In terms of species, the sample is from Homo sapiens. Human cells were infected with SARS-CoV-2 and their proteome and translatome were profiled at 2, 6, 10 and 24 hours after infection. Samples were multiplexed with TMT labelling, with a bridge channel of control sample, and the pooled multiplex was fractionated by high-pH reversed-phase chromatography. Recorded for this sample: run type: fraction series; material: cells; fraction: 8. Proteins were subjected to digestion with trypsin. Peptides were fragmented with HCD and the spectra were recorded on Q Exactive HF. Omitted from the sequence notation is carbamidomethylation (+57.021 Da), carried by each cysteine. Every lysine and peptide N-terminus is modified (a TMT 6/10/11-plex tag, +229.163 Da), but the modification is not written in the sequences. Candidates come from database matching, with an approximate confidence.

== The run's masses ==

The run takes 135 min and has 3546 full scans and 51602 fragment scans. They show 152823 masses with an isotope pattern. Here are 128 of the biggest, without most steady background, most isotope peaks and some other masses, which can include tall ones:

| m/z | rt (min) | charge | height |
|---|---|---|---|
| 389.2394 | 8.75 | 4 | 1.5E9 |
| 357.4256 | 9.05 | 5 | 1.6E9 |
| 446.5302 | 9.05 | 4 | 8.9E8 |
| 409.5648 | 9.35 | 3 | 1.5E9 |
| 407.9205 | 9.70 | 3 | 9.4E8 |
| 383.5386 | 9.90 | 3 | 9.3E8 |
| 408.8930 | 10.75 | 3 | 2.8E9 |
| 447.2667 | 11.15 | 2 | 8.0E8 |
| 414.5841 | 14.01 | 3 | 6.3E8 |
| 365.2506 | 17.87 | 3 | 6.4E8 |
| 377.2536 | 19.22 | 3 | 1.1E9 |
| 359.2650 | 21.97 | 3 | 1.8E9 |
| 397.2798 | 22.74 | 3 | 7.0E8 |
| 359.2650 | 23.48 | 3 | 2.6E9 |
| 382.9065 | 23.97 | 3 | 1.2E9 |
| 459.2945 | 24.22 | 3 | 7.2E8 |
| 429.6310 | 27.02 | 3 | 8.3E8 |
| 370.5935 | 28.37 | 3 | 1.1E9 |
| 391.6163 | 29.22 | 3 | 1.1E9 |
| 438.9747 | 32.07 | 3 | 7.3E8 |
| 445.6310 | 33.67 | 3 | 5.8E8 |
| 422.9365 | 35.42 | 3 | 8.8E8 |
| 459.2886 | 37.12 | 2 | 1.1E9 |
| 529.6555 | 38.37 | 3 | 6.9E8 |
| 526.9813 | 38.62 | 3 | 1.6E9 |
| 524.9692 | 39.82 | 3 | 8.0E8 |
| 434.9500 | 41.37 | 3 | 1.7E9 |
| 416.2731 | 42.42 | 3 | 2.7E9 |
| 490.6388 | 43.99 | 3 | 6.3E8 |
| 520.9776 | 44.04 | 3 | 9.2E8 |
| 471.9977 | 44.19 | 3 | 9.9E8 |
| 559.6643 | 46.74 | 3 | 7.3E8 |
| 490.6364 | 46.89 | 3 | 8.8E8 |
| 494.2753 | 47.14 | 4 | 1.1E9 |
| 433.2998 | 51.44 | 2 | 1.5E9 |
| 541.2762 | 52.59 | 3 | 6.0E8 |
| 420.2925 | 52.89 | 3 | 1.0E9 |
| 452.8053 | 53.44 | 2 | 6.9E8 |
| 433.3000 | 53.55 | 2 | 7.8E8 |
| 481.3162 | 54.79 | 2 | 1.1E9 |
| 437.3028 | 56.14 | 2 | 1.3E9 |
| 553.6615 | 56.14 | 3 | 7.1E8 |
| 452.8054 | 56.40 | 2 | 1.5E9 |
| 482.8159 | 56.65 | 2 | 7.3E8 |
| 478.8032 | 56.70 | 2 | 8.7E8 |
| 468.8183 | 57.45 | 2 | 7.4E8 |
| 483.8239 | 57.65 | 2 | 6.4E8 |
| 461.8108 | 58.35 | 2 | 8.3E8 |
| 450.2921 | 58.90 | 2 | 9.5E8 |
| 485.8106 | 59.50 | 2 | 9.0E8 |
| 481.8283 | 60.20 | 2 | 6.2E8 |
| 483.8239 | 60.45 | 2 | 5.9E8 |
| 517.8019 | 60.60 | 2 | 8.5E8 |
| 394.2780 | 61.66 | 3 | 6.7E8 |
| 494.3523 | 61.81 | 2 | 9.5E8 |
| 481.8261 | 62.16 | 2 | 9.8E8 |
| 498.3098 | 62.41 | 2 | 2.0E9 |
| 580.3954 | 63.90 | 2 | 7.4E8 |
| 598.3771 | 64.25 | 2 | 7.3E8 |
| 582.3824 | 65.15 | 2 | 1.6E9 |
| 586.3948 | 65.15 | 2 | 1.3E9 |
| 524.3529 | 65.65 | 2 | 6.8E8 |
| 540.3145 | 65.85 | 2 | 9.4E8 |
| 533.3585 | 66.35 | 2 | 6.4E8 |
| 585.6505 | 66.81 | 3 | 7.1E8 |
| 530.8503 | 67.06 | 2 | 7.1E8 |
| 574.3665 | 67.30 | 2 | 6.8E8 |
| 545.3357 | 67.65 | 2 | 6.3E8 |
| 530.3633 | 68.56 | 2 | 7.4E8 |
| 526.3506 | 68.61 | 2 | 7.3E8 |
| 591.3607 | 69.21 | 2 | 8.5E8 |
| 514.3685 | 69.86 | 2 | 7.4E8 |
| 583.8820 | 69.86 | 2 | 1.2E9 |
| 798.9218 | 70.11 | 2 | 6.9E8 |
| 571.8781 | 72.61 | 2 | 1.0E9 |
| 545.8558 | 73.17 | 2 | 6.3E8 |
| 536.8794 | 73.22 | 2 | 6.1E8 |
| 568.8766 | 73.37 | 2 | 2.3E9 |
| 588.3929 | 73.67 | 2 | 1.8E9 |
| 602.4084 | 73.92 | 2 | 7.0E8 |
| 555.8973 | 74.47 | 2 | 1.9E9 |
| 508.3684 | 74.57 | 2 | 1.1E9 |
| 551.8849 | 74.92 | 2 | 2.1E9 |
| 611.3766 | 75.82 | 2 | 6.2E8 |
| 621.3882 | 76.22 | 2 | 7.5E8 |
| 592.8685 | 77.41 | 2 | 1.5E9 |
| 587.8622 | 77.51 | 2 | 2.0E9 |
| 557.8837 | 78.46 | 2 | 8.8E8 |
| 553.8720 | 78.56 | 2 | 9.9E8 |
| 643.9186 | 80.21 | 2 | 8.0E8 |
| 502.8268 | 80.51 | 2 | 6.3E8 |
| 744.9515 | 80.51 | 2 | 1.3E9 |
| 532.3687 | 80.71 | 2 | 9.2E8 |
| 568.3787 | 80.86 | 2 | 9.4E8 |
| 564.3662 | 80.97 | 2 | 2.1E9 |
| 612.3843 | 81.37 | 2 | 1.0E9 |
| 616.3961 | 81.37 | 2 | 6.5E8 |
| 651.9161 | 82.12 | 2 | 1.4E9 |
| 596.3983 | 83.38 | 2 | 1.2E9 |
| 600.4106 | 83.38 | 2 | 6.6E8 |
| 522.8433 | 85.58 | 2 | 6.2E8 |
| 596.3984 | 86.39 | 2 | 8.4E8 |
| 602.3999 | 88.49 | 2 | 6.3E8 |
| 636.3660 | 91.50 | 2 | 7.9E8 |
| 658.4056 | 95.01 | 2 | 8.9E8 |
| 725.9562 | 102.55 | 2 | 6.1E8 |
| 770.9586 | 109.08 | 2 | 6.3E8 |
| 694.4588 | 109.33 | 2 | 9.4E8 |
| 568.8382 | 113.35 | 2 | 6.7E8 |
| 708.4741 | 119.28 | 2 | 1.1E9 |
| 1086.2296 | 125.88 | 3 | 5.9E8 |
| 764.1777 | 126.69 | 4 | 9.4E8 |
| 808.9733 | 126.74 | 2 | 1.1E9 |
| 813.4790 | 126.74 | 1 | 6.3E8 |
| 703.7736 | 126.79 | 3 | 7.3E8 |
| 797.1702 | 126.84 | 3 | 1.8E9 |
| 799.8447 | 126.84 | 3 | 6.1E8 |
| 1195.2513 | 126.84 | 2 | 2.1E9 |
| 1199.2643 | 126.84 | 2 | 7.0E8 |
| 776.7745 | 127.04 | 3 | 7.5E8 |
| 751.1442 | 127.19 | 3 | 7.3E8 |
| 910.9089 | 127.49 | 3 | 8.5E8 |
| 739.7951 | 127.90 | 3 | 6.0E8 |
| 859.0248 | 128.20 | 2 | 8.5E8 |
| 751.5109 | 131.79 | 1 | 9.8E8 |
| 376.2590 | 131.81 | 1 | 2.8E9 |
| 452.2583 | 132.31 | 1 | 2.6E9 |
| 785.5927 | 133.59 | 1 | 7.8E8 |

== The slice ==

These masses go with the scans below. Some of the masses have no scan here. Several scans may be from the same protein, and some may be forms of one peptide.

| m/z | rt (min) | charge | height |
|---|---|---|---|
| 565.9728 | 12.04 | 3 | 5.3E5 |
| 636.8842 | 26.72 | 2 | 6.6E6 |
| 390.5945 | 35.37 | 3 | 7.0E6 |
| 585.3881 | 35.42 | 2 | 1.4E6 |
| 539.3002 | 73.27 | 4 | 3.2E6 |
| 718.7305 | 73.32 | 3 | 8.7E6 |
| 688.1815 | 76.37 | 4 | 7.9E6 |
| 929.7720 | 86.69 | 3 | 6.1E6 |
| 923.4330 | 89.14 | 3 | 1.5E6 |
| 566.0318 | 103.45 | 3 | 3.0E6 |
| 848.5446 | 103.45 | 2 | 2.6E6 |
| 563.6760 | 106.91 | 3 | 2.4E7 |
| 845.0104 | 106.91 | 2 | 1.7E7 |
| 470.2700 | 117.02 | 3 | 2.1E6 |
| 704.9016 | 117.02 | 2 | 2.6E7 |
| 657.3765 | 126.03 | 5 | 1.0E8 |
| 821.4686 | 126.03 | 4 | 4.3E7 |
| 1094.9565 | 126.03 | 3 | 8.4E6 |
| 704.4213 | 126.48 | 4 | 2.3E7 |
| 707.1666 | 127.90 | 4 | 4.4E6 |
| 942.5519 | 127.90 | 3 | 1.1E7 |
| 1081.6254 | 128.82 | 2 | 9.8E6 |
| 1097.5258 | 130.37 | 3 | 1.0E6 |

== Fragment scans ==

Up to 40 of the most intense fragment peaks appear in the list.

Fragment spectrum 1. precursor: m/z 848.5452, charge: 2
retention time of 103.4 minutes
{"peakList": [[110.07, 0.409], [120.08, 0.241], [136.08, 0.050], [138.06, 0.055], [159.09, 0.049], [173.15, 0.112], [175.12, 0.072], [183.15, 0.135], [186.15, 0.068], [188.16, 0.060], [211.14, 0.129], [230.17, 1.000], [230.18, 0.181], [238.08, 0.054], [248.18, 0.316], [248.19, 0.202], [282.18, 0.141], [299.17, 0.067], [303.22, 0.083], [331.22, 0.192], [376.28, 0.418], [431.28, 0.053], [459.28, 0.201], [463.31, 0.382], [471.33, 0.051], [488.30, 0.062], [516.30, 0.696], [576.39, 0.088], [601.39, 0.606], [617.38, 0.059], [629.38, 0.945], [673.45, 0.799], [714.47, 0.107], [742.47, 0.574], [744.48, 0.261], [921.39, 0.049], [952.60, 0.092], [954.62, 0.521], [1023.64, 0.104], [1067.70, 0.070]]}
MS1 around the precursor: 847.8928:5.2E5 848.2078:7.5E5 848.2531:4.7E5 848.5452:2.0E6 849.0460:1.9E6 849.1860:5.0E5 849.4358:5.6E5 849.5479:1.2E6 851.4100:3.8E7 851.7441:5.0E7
Putative peptide: TQGIIPLAPISK [0.99]
Protein: Integrator complex subunit 13 (INTS13, Q9NVM9)
Annotation: int. IP-CO at 183.15 | int. IP at 211.14 | whole tag at 230.17 | int. PLA at 282.18 | int. QGI at 299.17 | a(1) at 303.22 | b(1) at 331.22 | y(1) at 376.28 | a(2) at 431.28 | b(2) at 459.28 | y(2) at 463.31 | a(3) at 488.30 | b(3) at 516.30 | y(3) at 576.39 | a(4) at 601.39 | b(4) at 629.38 | y(4) at 673.45 | a(5) at 714.47 | b(5) at 742.47 | y(5) at 744.48 | b(7) at 952.60 | y(7) at 954.62 | b(8) at 1023.64 | y(8) at 1067.70

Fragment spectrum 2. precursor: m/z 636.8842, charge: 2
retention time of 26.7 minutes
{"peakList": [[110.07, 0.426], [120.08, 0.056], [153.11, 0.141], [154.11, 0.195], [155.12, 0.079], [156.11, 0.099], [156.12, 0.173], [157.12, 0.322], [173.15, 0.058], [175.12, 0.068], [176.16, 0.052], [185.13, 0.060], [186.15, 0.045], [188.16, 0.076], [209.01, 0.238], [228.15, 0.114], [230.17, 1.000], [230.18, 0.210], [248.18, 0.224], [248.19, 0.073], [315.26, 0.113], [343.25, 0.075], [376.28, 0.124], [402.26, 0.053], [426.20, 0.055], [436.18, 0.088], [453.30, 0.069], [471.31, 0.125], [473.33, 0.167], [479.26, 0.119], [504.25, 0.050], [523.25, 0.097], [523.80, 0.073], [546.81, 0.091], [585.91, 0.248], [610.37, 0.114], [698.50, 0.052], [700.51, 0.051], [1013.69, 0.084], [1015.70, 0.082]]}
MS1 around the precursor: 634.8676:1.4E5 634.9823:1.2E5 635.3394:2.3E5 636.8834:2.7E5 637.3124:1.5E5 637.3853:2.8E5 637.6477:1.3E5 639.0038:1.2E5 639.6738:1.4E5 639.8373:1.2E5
Putative peptide: none found

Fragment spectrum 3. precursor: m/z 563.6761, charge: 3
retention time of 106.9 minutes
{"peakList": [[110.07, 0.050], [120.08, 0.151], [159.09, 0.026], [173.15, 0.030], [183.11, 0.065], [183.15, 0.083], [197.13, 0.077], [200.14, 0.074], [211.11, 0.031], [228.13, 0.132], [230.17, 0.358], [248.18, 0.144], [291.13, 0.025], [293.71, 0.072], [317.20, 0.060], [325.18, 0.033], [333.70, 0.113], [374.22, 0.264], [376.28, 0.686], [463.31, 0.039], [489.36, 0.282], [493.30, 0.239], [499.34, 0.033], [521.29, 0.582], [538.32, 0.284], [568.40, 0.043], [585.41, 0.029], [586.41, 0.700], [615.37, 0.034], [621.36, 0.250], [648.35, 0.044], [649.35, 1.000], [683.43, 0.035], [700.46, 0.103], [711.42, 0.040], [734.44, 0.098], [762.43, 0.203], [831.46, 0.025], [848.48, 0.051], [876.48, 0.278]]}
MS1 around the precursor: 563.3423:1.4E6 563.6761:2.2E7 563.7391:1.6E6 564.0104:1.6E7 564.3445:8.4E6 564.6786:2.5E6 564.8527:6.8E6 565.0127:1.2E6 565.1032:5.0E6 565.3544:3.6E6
Putative peptide: SGFQINLNPLK [0.99]
Protein: Synaptophysin-like protein 1 (SYPL1, Q16563)
Annotation: imm. F at 120.08 | int. IN-CO at 200.14 | int. IN at 228.13 | whole tag at 230.17 | y(3)++ at 293.71 | b(1) at 317.20 | b(2) at 374.22 | y(1) at 376.28 | y(2) at 489.36 | a(3) at 493.30 | b(3) at 521.29 | y(3)-H2O at 568.40 | y(3) at 586.41 | a(4) at 621.36 | b(4) at 649.35 | y(4)-NH3 at 683.43 | y(4) at 700.46 | a(5) at 734.44 | b(5) at 762.43 | a(6) at 848.48 | b(6) at 876.48

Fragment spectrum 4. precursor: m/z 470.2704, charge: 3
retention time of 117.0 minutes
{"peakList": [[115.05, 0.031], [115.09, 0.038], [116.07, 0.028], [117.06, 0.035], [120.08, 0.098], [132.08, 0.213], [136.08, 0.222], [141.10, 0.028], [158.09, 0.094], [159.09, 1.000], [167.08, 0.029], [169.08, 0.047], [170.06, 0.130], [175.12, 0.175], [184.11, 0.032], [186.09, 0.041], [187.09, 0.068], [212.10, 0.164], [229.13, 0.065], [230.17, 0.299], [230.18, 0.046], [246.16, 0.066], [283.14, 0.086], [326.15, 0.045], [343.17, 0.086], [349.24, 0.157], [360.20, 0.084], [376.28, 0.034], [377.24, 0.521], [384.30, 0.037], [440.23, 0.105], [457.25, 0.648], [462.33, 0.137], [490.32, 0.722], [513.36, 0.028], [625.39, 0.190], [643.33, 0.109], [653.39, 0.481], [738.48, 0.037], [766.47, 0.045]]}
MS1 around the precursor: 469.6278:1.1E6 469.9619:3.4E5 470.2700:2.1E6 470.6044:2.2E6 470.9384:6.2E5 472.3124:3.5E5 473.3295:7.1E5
Putative peptide: FLYIWPNAR [0.99]
Protein: Methylcrotonoyl-CoA carboxylase beta chain, mitochondrial (MCCC2, Q9HCC0)
Annotation: imm. F at 120.08 | imm. Y at 136.08 | y(1)-NH3 at 158.09 | imm. W at 159.09 | y(1) at 175.12 | int. PN-CO at 184.11 | int. NA at 186.09 | int. PN at 212.10 | y(4)++ at 229.13 | whole tag at 230.17 | y(2) at 246.16 | int. PNA at 283.14 | y(3)-NH3 at 343.17 | a(1) at 349.24 | y(3) at 360.20 | b(1) at 377.24 | y(4)-NH3 at 440.23 | y(4) at 457.25 | a(2) at 462.33 | b(2) at 490.32 | a(3) at 625.39 | y(5) at 643.33 | b(3) at 653.39 | a(4) at 738.48 | b(4) at 766.47

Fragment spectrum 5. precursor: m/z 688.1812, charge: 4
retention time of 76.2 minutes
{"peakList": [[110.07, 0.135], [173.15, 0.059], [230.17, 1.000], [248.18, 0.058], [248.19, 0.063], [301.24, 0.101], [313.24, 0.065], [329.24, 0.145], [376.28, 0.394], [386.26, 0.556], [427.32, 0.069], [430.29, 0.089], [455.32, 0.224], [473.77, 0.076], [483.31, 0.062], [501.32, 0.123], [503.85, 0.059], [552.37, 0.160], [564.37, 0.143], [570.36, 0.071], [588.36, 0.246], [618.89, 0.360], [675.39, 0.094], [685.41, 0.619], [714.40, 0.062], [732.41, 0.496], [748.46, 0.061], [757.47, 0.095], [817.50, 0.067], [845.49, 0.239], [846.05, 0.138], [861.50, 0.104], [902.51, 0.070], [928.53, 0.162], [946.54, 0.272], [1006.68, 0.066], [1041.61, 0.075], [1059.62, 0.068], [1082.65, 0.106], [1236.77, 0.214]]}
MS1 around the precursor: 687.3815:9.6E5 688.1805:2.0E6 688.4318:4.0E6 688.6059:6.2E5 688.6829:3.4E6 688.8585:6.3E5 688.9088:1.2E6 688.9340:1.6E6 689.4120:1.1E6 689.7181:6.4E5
Putative peptide: VTASSGITIPKPPKPPDK [0.99]
Protein: SWI/SNF-related matrix-associated actin-dependent regulator of chromatin subfamily E member 1 (SMARCE1, Q969G3)
Annotation: whole tag at 230.17 | a(1) at 301.24 | b(1) at 329.24 | y(1) at 376.28 | int. PK-CO at 427.32 | b(2) at 430.29 | int. PK at 455.32 | b(3)-H2O at 483.31 | b(3) at 501.32 | int. PKP at 552.37 | y(9)+++ at 564.37 | y(6)++ at 570.36 | b(4) at 588.36 | y(7)++ at 618.89 | b(5) at 675.39 | y(4) at 685.41 | b(6)-H2O at 714.40 | b(6) at 732.41 | b(11)++ at 757.47 | a(7) at 817.50 | b(7) at 845.49 | y(9)++ at 846.05 | int. PPKPPD at 861.50 | b(8)-H2O at 928.53 | b(8) at 946.54 | int. PKPPK at 1006.68 | b(9)-H2O at 1041.61 | b(9) at 1059.62 | y(7) at 1236.77

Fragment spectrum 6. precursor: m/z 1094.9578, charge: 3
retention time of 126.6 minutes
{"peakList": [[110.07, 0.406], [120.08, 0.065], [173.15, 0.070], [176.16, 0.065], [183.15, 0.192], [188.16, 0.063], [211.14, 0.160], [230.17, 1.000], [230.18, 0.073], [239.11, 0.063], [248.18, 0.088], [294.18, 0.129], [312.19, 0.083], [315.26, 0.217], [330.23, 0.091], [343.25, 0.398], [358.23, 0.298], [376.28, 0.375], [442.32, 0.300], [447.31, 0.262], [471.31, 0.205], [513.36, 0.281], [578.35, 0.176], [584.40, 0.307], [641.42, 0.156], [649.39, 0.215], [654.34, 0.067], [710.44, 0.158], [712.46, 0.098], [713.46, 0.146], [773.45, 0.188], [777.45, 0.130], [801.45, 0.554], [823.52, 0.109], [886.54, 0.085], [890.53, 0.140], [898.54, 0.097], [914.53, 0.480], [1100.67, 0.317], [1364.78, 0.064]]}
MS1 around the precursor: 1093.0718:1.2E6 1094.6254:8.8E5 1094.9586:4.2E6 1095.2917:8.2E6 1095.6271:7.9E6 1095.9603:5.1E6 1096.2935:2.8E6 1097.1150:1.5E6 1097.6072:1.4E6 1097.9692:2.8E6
Putative peptide: IVAAGCIPLTLGGDHTITYPILQAMAK [0.90]
Protein: Guanidino acid hydrolase, mitochondrial (AGMAT, Q9BSE5)
Annotation: imm. H at 110.07 | int. IP-CO at 183.15 | int. IP at 211.14 | whole tag at 230.17 | int. HT at 239.11 | int. PLT-H2O at 294.18 | int. PLT at 312.19 | a(1) at 315.26 | b(1) at 343.25 | y(1) at 376.28 | b(2) at 442.32 | y(2) at 447.31 | b(3) at 513.36 | y(3) at 578.35 | b(4) at 584.40 | b(5) at 641.42 | y(4) at 649.39 | a(6) at 773.45 | y(5) at 777.45 | b(6) at 801.45 | a(7) at 886.54 | y(6) at 890.53 | b(7) at 914.53 | y(8) at 1100.67 | y(10) at 1364.78

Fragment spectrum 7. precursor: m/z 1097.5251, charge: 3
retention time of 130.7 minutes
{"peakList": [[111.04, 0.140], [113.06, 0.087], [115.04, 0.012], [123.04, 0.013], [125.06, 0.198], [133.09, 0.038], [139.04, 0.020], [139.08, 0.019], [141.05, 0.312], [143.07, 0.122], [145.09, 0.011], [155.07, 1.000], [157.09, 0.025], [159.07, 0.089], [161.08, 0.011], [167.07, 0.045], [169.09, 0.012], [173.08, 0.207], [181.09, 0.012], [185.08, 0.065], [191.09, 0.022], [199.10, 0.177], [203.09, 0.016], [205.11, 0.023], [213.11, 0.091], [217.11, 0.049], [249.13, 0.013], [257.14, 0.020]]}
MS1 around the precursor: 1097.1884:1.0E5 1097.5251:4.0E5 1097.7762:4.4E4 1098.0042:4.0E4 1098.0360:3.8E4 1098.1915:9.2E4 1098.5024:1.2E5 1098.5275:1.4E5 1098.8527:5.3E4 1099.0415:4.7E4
Putative peptide: no peptide assigned

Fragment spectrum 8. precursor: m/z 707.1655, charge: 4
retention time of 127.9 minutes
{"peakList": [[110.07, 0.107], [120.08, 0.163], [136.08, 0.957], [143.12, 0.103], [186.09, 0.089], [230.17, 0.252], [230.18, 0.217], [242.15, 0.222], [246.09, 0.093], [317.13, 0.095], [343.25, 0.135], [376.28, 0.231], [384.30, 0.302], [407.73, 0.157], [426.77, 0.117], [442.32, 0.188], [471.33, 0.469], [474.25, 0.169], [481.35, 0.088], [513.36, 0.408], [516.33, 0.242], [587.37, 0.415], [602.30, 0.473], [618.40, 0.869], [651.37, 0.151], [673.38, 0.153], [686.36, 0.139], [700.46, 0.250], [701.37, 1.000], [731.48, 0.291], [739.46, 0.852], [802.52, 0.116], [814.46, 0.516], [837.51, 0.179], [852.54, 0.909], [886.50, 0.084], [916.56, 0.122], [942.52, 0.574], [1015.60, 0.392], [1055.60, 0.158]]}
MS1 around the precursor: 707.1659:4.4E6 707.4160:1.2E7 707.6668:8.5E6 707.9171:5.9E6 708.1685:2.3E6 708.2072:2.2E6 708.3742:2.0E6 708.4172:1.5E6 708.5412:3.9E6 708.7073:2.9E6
Putative peptide: IVAPELYIAVGISGAIQHLAGM[Oxidation]K [0.90]
Protein: Electron transfer flavoprotein subunit alpha, mitochondrial (ETFA, P13804)
Annotation: imm. H at 110.07 | imm. Y at 136.08 | whole tag at 230.17 | int. GAI at 242.15 | b(1) at 343.25 | y(1) at 376.28 | b(2) at 442.32 | b(3) at 513.36 | y(3)-CH4SO at 516.33 | y(4)-CH4SO at 587.37 | y(4) at 651.37 | y(5)-CH4SO at 700.46 | b(5) at 739.46 | y(6)-CH4SO at 837.51 | b(6) at 852.54 | b(7) at 1015.60

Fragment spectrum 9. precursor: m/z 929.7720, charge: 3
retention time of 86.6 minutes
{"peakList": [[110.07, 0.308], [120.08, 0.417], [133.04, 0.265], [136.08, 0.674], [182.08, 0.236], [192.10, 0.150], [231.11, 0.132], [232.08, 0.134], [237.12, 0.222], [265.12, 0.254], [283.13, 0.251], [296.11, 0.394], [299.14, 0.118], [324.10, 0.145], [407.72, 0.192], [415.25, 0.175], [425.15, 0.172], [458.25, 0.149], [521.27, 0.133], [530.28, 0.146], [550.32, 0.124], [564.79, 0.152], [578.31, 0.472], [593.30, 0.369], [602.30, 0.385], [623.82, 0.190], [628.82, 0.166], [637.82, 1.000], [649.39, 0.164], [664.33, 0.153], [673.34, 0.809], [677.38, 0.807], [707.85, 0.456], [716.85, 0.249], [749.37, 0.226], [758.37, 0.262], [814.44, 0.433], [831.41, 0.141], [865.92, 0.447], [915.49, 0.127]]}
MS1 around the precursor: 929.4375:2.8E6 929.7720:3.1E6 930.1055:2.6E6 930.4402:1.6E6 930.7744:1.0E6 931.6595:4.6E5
Putative peptide: GQYVHTGSSGAASTQSLFTACYTY as its M+1 isotope [0.99]
Protein: Fructose-bisphosphate aldolase B (ALDOB, P05062)
Annotation: imm. H at 110.07 | imm. F at 120.08 | imm. C(cam) at 133.04 | imm. Y at 136.08 | y(1) at 182.08 | int. AC at 232.08 | y(2)-H2O at 265.12 | y(2) at 283.13 | int. CY-CO at 296.11 | int. CY at 324.10 | b(5)++ at 407.72 | b(2) at 415.25 | int. CYT at 425.15 | b(6)++ at 458.25 | b(8)-H2O++ at 521.27 | b(8)++ at 530.28 | a(3) at 550.32 | b(9)-H2O++ at 564.79 | b(3) at 578.31 | b(10)-H2O++ at 593.30 | b(10)++ at 602.30 | b(11)-H2O++ at 628.82 | b(11)++ at 637.82 | a(4) at 649.39 | b(12)-H2O++ at 664.33 | b(12)++ at 673.34 | b(4) at 677.38 | b(13)-H2O++ at 707.85 | b(13)++ at 716.85 | b(14)-H2O++ at 758.37 | b(5) at 814.44 | b(15)++ at 831.41 | b(16)-H2O++ at 865.92 | b(6) at 915.49

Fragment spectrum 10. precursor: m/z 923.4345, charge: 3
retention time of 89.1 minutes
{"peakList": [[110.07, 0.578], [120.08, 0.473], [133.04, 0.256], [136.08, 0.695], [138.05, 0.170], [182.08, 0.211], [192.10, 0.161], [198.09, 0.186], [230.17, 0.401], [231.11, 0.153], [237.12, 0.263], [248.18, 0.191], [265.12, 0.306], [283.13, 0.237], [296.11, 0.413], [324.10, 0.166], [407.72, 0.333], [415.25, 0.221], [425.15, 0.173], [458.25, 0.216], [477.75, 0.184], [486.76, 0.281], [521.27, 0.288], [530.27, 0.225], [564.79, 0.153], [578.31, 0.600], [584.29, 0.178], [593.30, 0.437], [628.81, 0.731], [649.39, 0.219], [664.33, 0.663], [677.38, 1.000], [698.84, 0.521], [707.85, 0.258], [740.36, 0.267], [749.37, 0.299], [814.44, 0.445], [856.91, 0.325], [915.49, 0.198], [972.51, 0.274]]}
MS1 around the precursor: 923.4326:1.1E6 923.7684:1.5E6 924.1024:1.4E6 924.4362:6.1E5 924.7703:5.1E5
Putative peptide: GQYVHTGSS[Dehydrated]GAASTQSLFTACYTY [0.45]; alternatively GQYVHTGS[Dehydrated]SGAASTQSLFTACYTY [0.40]
Localization is not certain.
Protein: Fructose-bisphosphate aldolase B (ALDOB, P05062)
Annotation for the leading candidate: imm. H at 110.07 | imm. F at 120.08 | imm. C(cam) at 133.04 | imm. Y at 136.08 | y(1) at 182.08 | int. S[Dehydrated]GA at 198.09 | whole tag at 230.17 | y(2)-H2O at 265.12 | y(2) at 283.13 | int. CY-CO at 296.11 | int. CY at 324.10 | b(5)++ at 407.72 | b(2) at 415.25 | int. CYT at 425.15 | b(6)++ at 458.25 | b(7)-H2O++ at 477.75 | b(7)++ at 486.76 | b(8)-H2O++ at 521.27 | b(8)++ at 530.27 | b(9)++ at 564.79 | b(3) at 578.31 | b(10)-H2O++ at 584.29 | b(10)++ at 593.30 | b(11)++ at 628.81 | a(4) at 649.39 | b(12)++ at 664.33 | b(4) at 677.38 | b(13)-H2O++ at 698.84 | b(13)++ at 707.85 | b(14)-H2O++ at 749.37 | b(5) at 814.44 | b(16)-H2O++ at 856.91 | b(6) at 915.49 | b(7) at 972.51

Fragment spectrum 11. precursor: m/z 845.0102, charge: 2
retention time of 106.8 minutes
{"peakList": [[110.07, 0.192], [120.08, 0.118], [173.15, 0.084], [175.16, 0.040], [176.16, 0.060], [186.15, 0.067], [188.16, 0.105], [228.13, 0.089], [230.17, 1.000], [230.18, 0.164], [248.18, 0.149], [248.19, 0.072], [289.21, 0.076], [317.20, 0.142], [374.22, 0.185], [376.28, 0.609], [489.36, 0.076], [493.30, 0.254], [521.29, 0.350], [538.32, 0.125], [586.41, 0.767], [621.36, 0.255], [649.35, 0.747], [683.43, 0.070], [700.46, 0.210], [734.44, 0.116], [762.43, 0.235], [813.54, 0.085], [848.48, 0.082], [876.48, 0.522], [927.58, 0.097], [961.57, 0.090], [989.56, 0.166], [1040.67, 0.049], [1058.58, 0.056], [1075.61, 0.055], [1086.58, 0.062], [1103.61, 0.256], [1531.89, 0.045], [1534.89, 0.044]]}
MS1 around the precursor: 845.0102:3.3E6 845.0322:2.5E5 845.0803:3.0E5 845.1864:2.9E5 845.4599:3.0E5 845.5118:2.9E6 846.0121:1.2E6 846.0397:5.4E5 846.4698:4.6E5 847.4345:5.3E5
Same neutral mass as scan 3, in a different charge state and at about the same time. The peaks in common include that scan's b(3), b(4), b(5), b(6), y(1), y(2), y(3) and y(4).
Putative peptide: SGFQINLNPLK [0.99]
Protein: Synaptophysin-like protein 1 (SYPL1, Q16563)
Annotation: imm. F at 120.08 | int. IN at 228.13 | whole tag at 230.17 | a(1) at 289.21 | b(1) at 317.20 | b(2) at 374.22 | y(1) at 376.28 | y(2) at 489.36 | a(3) at 493.30 | b(3) at 521.29 | y(3) at 586.41 | a(4) at 621.36 | b(4) at 649.35 | y(4)-NH3 at 683.43 | y(4) at 700.46 | a(5) at 734.44 | b(5) at 762.43 | y(5) at 813.54 | a(6) at 848.48 | b(6) at 876.48 | y(6) at 927.58 | a(7) at 961.57 | b(7) at 989.56 | y(7) at 1040.67 | a(8) at 1075.61 | b(8)-NH3 at 1086.58 | b(8) at 1103.61

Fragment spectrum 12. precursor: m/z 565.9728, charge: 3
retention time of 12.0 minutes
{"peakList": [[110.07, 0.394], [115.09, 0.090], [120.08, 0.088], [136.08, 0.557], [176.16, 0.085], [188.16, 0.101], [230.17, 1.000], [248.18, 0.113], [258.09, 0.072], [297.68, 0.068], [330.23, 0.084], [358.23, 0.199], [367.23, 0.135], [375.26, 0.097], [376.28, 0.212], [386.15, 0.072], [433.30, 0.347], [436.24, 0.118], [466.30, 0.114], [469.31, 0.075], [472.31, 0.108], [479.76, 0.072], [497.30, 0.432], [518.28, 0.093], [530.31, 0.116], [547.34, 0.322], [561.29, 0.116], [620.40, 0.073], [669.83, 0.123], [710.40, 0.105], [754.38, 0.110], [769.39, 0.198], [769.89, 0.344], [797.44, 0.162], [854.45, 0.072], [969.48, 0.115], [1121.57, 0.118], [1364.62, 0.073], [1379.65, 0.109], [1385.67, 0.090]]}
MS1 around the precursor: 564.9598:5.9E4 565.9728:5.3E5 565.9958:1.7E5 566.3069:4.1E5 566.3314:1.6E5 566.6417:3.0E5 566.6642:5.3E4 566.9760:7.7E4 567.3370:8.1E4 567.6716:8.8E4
Putative peptide: QRPCQSYNGK [0.99]
Protein: Tetraspanin-8 (TSPAN8, P19075)
Annotation: imm. Y at 136.08 | whole tag at 230.17 | int. PC at 258.09 | b(3)-NH3++ at 297.68 | a(1) at 330.23 | b(1) at 358.23 | y(1) at 376.28 | int. PCQ at 386.15 | y(2) at 433.30 | b(2)-NH3 at 497.30 | y(3)-NH3 at 530.31 | y(3) at 547.34 | y(4) at 710.40 | b(4)-NH3 at 754.38 | y(5) at 797.44 | b(6)-NH3 at 969.48

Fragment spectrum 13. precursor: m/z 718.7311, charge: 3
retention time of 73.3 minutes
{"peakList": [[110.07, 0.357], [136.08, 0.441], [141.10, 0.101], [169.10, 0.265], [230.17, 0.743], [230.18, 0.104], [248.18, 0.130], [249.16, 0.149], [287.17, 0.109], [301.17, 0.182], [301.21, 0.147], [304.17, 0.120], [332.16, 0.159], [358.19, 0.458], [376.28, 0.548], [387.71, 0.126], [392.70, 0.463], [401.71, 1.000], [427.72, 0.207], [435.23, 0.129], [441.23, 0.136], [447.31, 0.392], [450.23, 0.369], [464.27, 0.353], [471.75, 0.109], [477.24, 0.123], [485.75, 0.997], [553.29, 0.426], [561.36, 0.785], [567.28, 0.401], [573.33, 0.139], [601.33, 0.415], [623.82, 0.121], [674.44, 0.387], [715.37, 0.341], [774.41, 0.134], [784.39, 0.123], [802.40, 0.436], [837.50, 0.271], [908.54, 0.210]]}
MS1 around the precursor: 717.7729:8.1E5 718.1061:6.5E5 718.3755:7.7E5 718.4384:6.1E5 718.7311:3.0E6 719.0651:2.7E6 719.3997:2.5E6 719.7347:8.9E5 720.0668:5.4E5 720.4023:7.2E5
Putative peptide: AYHNSPAYLAYINAK [0.99]
Protein: SWI/SNF-related matrix-associated actin-dependent regulator of chromatin subfamily E member 1 (SMARCE1, Q969G3)
Annotation: imm. H at 110.07 | imm. Y at 136.08 | int. PA-CO at 141.10 | int. PA at 169.10 | whole tag at 230.17 | b(3)++ at 301.17 | b(1) at 301.21 | int. PAY at 332.16 | b(4)++ at 358.19 | y(1) at 376.28 | b(5)-H2O++ at 392.70 | b(5)++ at 401.71 | b(6)-H2O++ at 441.23 | y(2) at 447.31 | b(6)++ at 450.23 | b(2) at 464.27 | b(7)-NH3++ at 477.24 | b(7)++ at 485.75 | y(3) at 561.36 | b(8)++ at 567.28 | a(3) at 573.33 | b(3) at 601.33 | b(9)++ at 623.82 | y(4) at 674.44 | b(4) at 715.37 | a(5) at 774.41 | b(5)-H2O at 784.39 | b(5) at 802.40 | y(5) at 837.50 | y(6) at 908.54

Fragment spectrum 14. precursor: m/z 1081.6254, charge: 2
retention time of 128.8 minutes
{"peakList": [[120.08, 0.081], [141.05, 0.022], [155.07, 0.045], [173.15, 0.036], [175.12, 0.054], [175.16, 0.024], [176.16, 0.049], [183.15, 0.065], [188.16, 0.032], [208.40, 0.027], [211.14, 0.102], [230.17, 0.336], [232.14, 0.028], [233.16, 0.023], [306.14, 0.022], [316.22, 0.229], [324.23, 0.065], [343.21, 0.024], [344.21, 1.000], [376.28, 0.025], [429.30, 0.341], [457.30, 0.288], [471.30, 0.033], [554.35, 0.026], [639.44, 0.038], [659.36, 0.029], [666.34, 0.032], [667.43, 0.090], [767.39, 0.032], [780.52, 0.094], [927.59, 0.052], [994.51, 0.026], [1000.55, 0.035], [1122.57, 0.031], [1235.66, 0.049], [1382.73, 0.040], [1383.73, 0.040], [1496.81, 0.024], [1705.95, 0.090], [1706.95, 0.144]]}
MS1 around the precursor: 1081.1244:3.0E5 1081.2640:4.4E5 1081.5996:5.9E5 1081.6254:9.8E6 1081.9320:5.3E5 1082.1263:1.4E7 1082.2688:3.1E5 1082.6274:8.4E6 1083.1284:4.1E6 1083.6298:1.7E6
Putative peptide: NIPLLFLQNITGFMVGR [0.99]
Protein: Methylcrotonoyl-CoA carboxylase beta chain, mitochondrial (MCCC2, Q9HCC0)
Annotation: imm. F at 120.08 | y(1) at 175.12 | int. IP-CO at 183.15 | int. IP at 211.14 | whole tag at 230.17 | y(2) at 232.14 | int. TGF at 306.14 | a(1) at 316.22 | int. IPL at 324.23 | b(1) at 344.21 | a(2) at 429.30 | b(2) at 457.30 | int. PLLF at 471.30 | b(3) at 554.35 | a(4) at 639.44 | y(6) at 666.34 | b(4) at 667.43 | y(7) at 767.39 | b(5) at 780.52 | b(6) at 927.59 | y(9) at 994.51 | y(10) at 1122.57 | y(11) at 1235.66 | y(12) at 1382.73 | y(12) M+1 at 1383.73 | y(15) at 1705.95 | y(15) M+1 at 1706.95

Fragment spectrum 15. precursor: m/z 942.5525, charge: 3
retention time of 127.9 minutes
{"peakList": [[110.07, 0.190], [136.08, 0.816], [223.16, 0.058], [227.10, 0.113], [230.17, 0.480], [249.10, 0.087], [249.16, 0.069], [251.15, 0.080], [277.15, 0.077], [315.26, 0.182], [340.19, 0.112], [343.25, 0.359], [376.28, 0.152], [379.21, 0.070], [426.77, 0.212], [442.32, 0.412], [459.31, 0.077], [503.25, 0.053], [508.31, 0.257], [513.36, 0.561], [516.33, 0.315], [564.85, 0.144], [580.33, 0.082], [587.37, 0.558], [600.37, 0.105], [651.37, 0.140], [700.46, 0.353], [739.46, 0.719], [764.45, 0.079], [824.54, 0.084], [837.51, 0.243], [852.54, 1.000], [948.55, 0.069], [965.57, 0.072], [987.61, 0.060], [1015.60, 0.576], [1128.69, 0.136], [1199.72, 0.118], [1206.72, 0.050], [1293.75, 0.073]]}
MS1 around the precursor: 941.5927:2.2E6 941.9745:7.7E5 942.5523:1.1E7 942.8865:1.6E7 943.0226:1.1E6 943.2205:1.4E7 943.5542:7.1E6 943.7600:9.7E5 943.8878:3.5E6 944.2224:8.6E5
The same neutral mass as scan 8, in a different charge state and at about the same time. Shared peaks include that scan's b(1), b(2), b(3), b(5), b(6), b(7), y(1) and y(4).
Putative peptide: IVAPELYIAVGISGAIQHLAGM[Oxidation]K [0.99]
Protein: Electron transfer flavoprotein subunit alpha, mitochondrial (ETFA, P13804)
Annotation: imm. H at 110.07 | imm. Y at 136.08 | int. HL-CO at 223.16 | int. PE at 227.10 | whole tag at 230.17 | int. LY-CO at 249.16 | int. HL at 251.15 | int. LY at 277.15 | a(1) at 315.26 | int. PEL at 340.19 | b(1) at 343.25 | y(1) at 376.28 | int. IQH at 379.21 | b(2) at 442.32 | y(2)-CH4SO at 459.31 | int. PELY at 503.25 | b(3) at 513.36 | y(3)-CH4SO at 516.33 | y(3) at 580.33 | y(4)-CH4SO at 587.37 | y(4) at 651.37 | y(5)-CH4SO at 700.46 | b(5) at 739.46 | y(5) at 764.45 | a(6) at 824.54 | y(6)-CH4SO at 837.51 | b(6) at 852.54 | y(7)-CH4SO at 965.57 | a(7) at 987.61 | b(7) at 1015.60 | b(8) at 1128.69 | b(9) at 1199.72 | y(10)-CH4SO at 1206.72 | y(11)-CH4SO at 1293.75

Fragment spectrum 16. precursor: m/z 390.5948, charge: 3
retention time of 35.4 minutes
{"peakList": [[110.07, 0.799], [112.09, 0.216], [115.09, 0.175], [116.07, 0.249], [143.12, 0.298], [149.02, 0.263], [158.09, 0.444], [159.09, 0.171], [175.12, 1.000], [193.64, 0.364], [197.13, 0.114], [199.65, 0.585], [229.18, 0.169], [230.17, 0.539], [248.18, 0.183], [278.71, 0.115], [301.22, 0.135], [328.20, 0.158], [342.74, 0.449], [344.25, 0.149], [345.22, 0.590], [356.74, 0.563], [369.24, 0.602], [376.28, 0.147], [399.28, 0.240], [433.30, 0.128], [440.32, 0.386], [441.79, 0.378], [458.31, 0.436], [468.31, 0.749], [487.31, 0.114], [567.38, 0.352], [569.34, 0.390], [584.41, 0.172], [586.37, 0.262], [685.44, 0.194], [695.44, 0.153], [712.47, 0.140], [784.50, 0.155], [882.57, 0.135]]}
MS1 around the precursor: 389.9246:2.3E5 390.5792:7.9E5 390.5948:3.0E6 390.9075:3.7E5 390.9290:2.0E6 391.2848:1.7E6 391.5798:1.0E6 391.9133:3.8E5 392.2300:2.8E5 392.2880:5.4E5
Putative peptide: RVVQIGIR [0.99]
Protein: Guanidino acid hydrolase, mitochondrial (AGMAT, Q9BSE5)
Annotation: imm. R-NH3 at 112.09 | y(1)-NH3 at 158.09 | y(1) at 175.12 | b(1)++ at 193.64 | whole tag at 230.17 | y(3)-NH3 at 328.20 | y(3) at 345.22 | b(4)++ at 356.74 | b(6)++ at 441.79 | y(4) at 458.31 | b(2)-NH3 at 468.31 | b(3)-NH3 at 567.38 | y(5)-NH3 at 569.34 | b(3) at 584.41 | y(5) at 586.37 | y(6) at 685.44 | b(4)-NH3 at 695.44 | b(4) at 712.47 | y(7) at 784.50 | b(6) at 882.57

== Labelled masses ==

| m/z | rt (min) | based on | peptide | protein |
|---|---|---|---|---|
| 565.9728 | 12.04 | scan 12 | QRPCQSYNGK | TSPAN8 |
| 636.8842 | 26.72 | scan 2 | unassigned | - |
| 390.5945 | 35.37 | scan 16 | RVVQIGIR | AGMAT |
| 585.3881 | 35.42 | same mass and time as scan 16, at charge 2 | RVVQIGIR | AGMAT |
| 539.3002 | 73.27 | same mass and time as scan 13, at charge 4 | AYHNSPAYLAYINAK | SMARCE1 |
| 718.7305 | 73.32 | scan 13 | AYHNSPAYLAYINAK | SMARCE1 |
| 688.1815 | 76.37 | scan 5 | VTASSGITIPKPPKPPDK | SMARCE1 |
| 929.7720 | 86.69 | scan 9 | GQYVHTGSSGAASTQSLFTACYTY as its M+1 isotope | ALDOB |
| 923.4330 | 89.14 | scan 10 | GQYVHTGSS[Dehydrated]GAASTQSLFTACYTY (site uncertain) | ALDOB |
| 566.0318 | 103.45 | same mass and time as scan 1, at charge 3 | TQGIIPLAPISK | INTS13 |
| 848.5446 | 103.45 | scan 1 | TQGIIPLAPISK | INTS13 |
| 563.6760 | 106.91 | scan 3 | SGFQINLNPLK | SYPL1 |
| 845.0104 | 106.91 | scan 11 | SGFQINLNPLK | SYPL1 |
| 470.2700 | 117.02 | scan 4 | FLYIWPNAR | MCCC2 |
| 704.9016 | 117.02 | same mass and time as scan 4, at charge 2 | FLYIWPNAR | MCCC2 |
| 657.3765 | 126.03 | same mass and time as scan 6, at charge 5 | IVAAGCIPLTLGGDHTITYPILQAMAK | AGMAT |
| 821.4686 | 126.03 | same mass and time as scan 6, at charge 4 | IVAAGCIPLTLGGDHTITYPILQAMAK | AGMAT |
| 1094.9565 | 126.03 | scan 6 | IVAAGCIPLTLGGDHTITYPILQAMAK | AGMAT |
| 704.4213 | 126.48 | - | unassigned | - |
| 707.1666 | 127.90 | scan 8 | IVAPELYIAVGISGAIQHLAGM[Oxidation]K | ETFA |
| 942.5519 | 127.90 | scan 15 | IVAPELYIAVGISGAIQHLAGM[Oxidation]K | ETFA |
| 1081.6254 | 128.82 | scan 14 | NIPLLFLQNITGFMVGR | MCCC2 |
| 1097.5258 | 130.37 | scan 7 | unassigned | - |

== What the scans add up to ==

- Scans 4 and 14: 2 peptides of Methylcrotonoyl-CoA carboxylase beta chain, mitochondrial (MCCC2, Q9HCC0). These scans cover residues 395-411 and 461-469 of its 563 residues.
- Scans 5 and 13: 2 peptides of SWI/SNF-related matrix-associated actin-dependent regulator of chromatin subfamily E member 1 (SMARCE1, Q969G3). These scans cover residues 51-68 and 132-146 of its 411 residues.
- Scans 6 and 16: 2 peptides of Guanidino acid hydrolase, mitochondrial (AGMAT, Q9BSE5). These scans cover residues 148-174 and 218-225 of its 352 residues.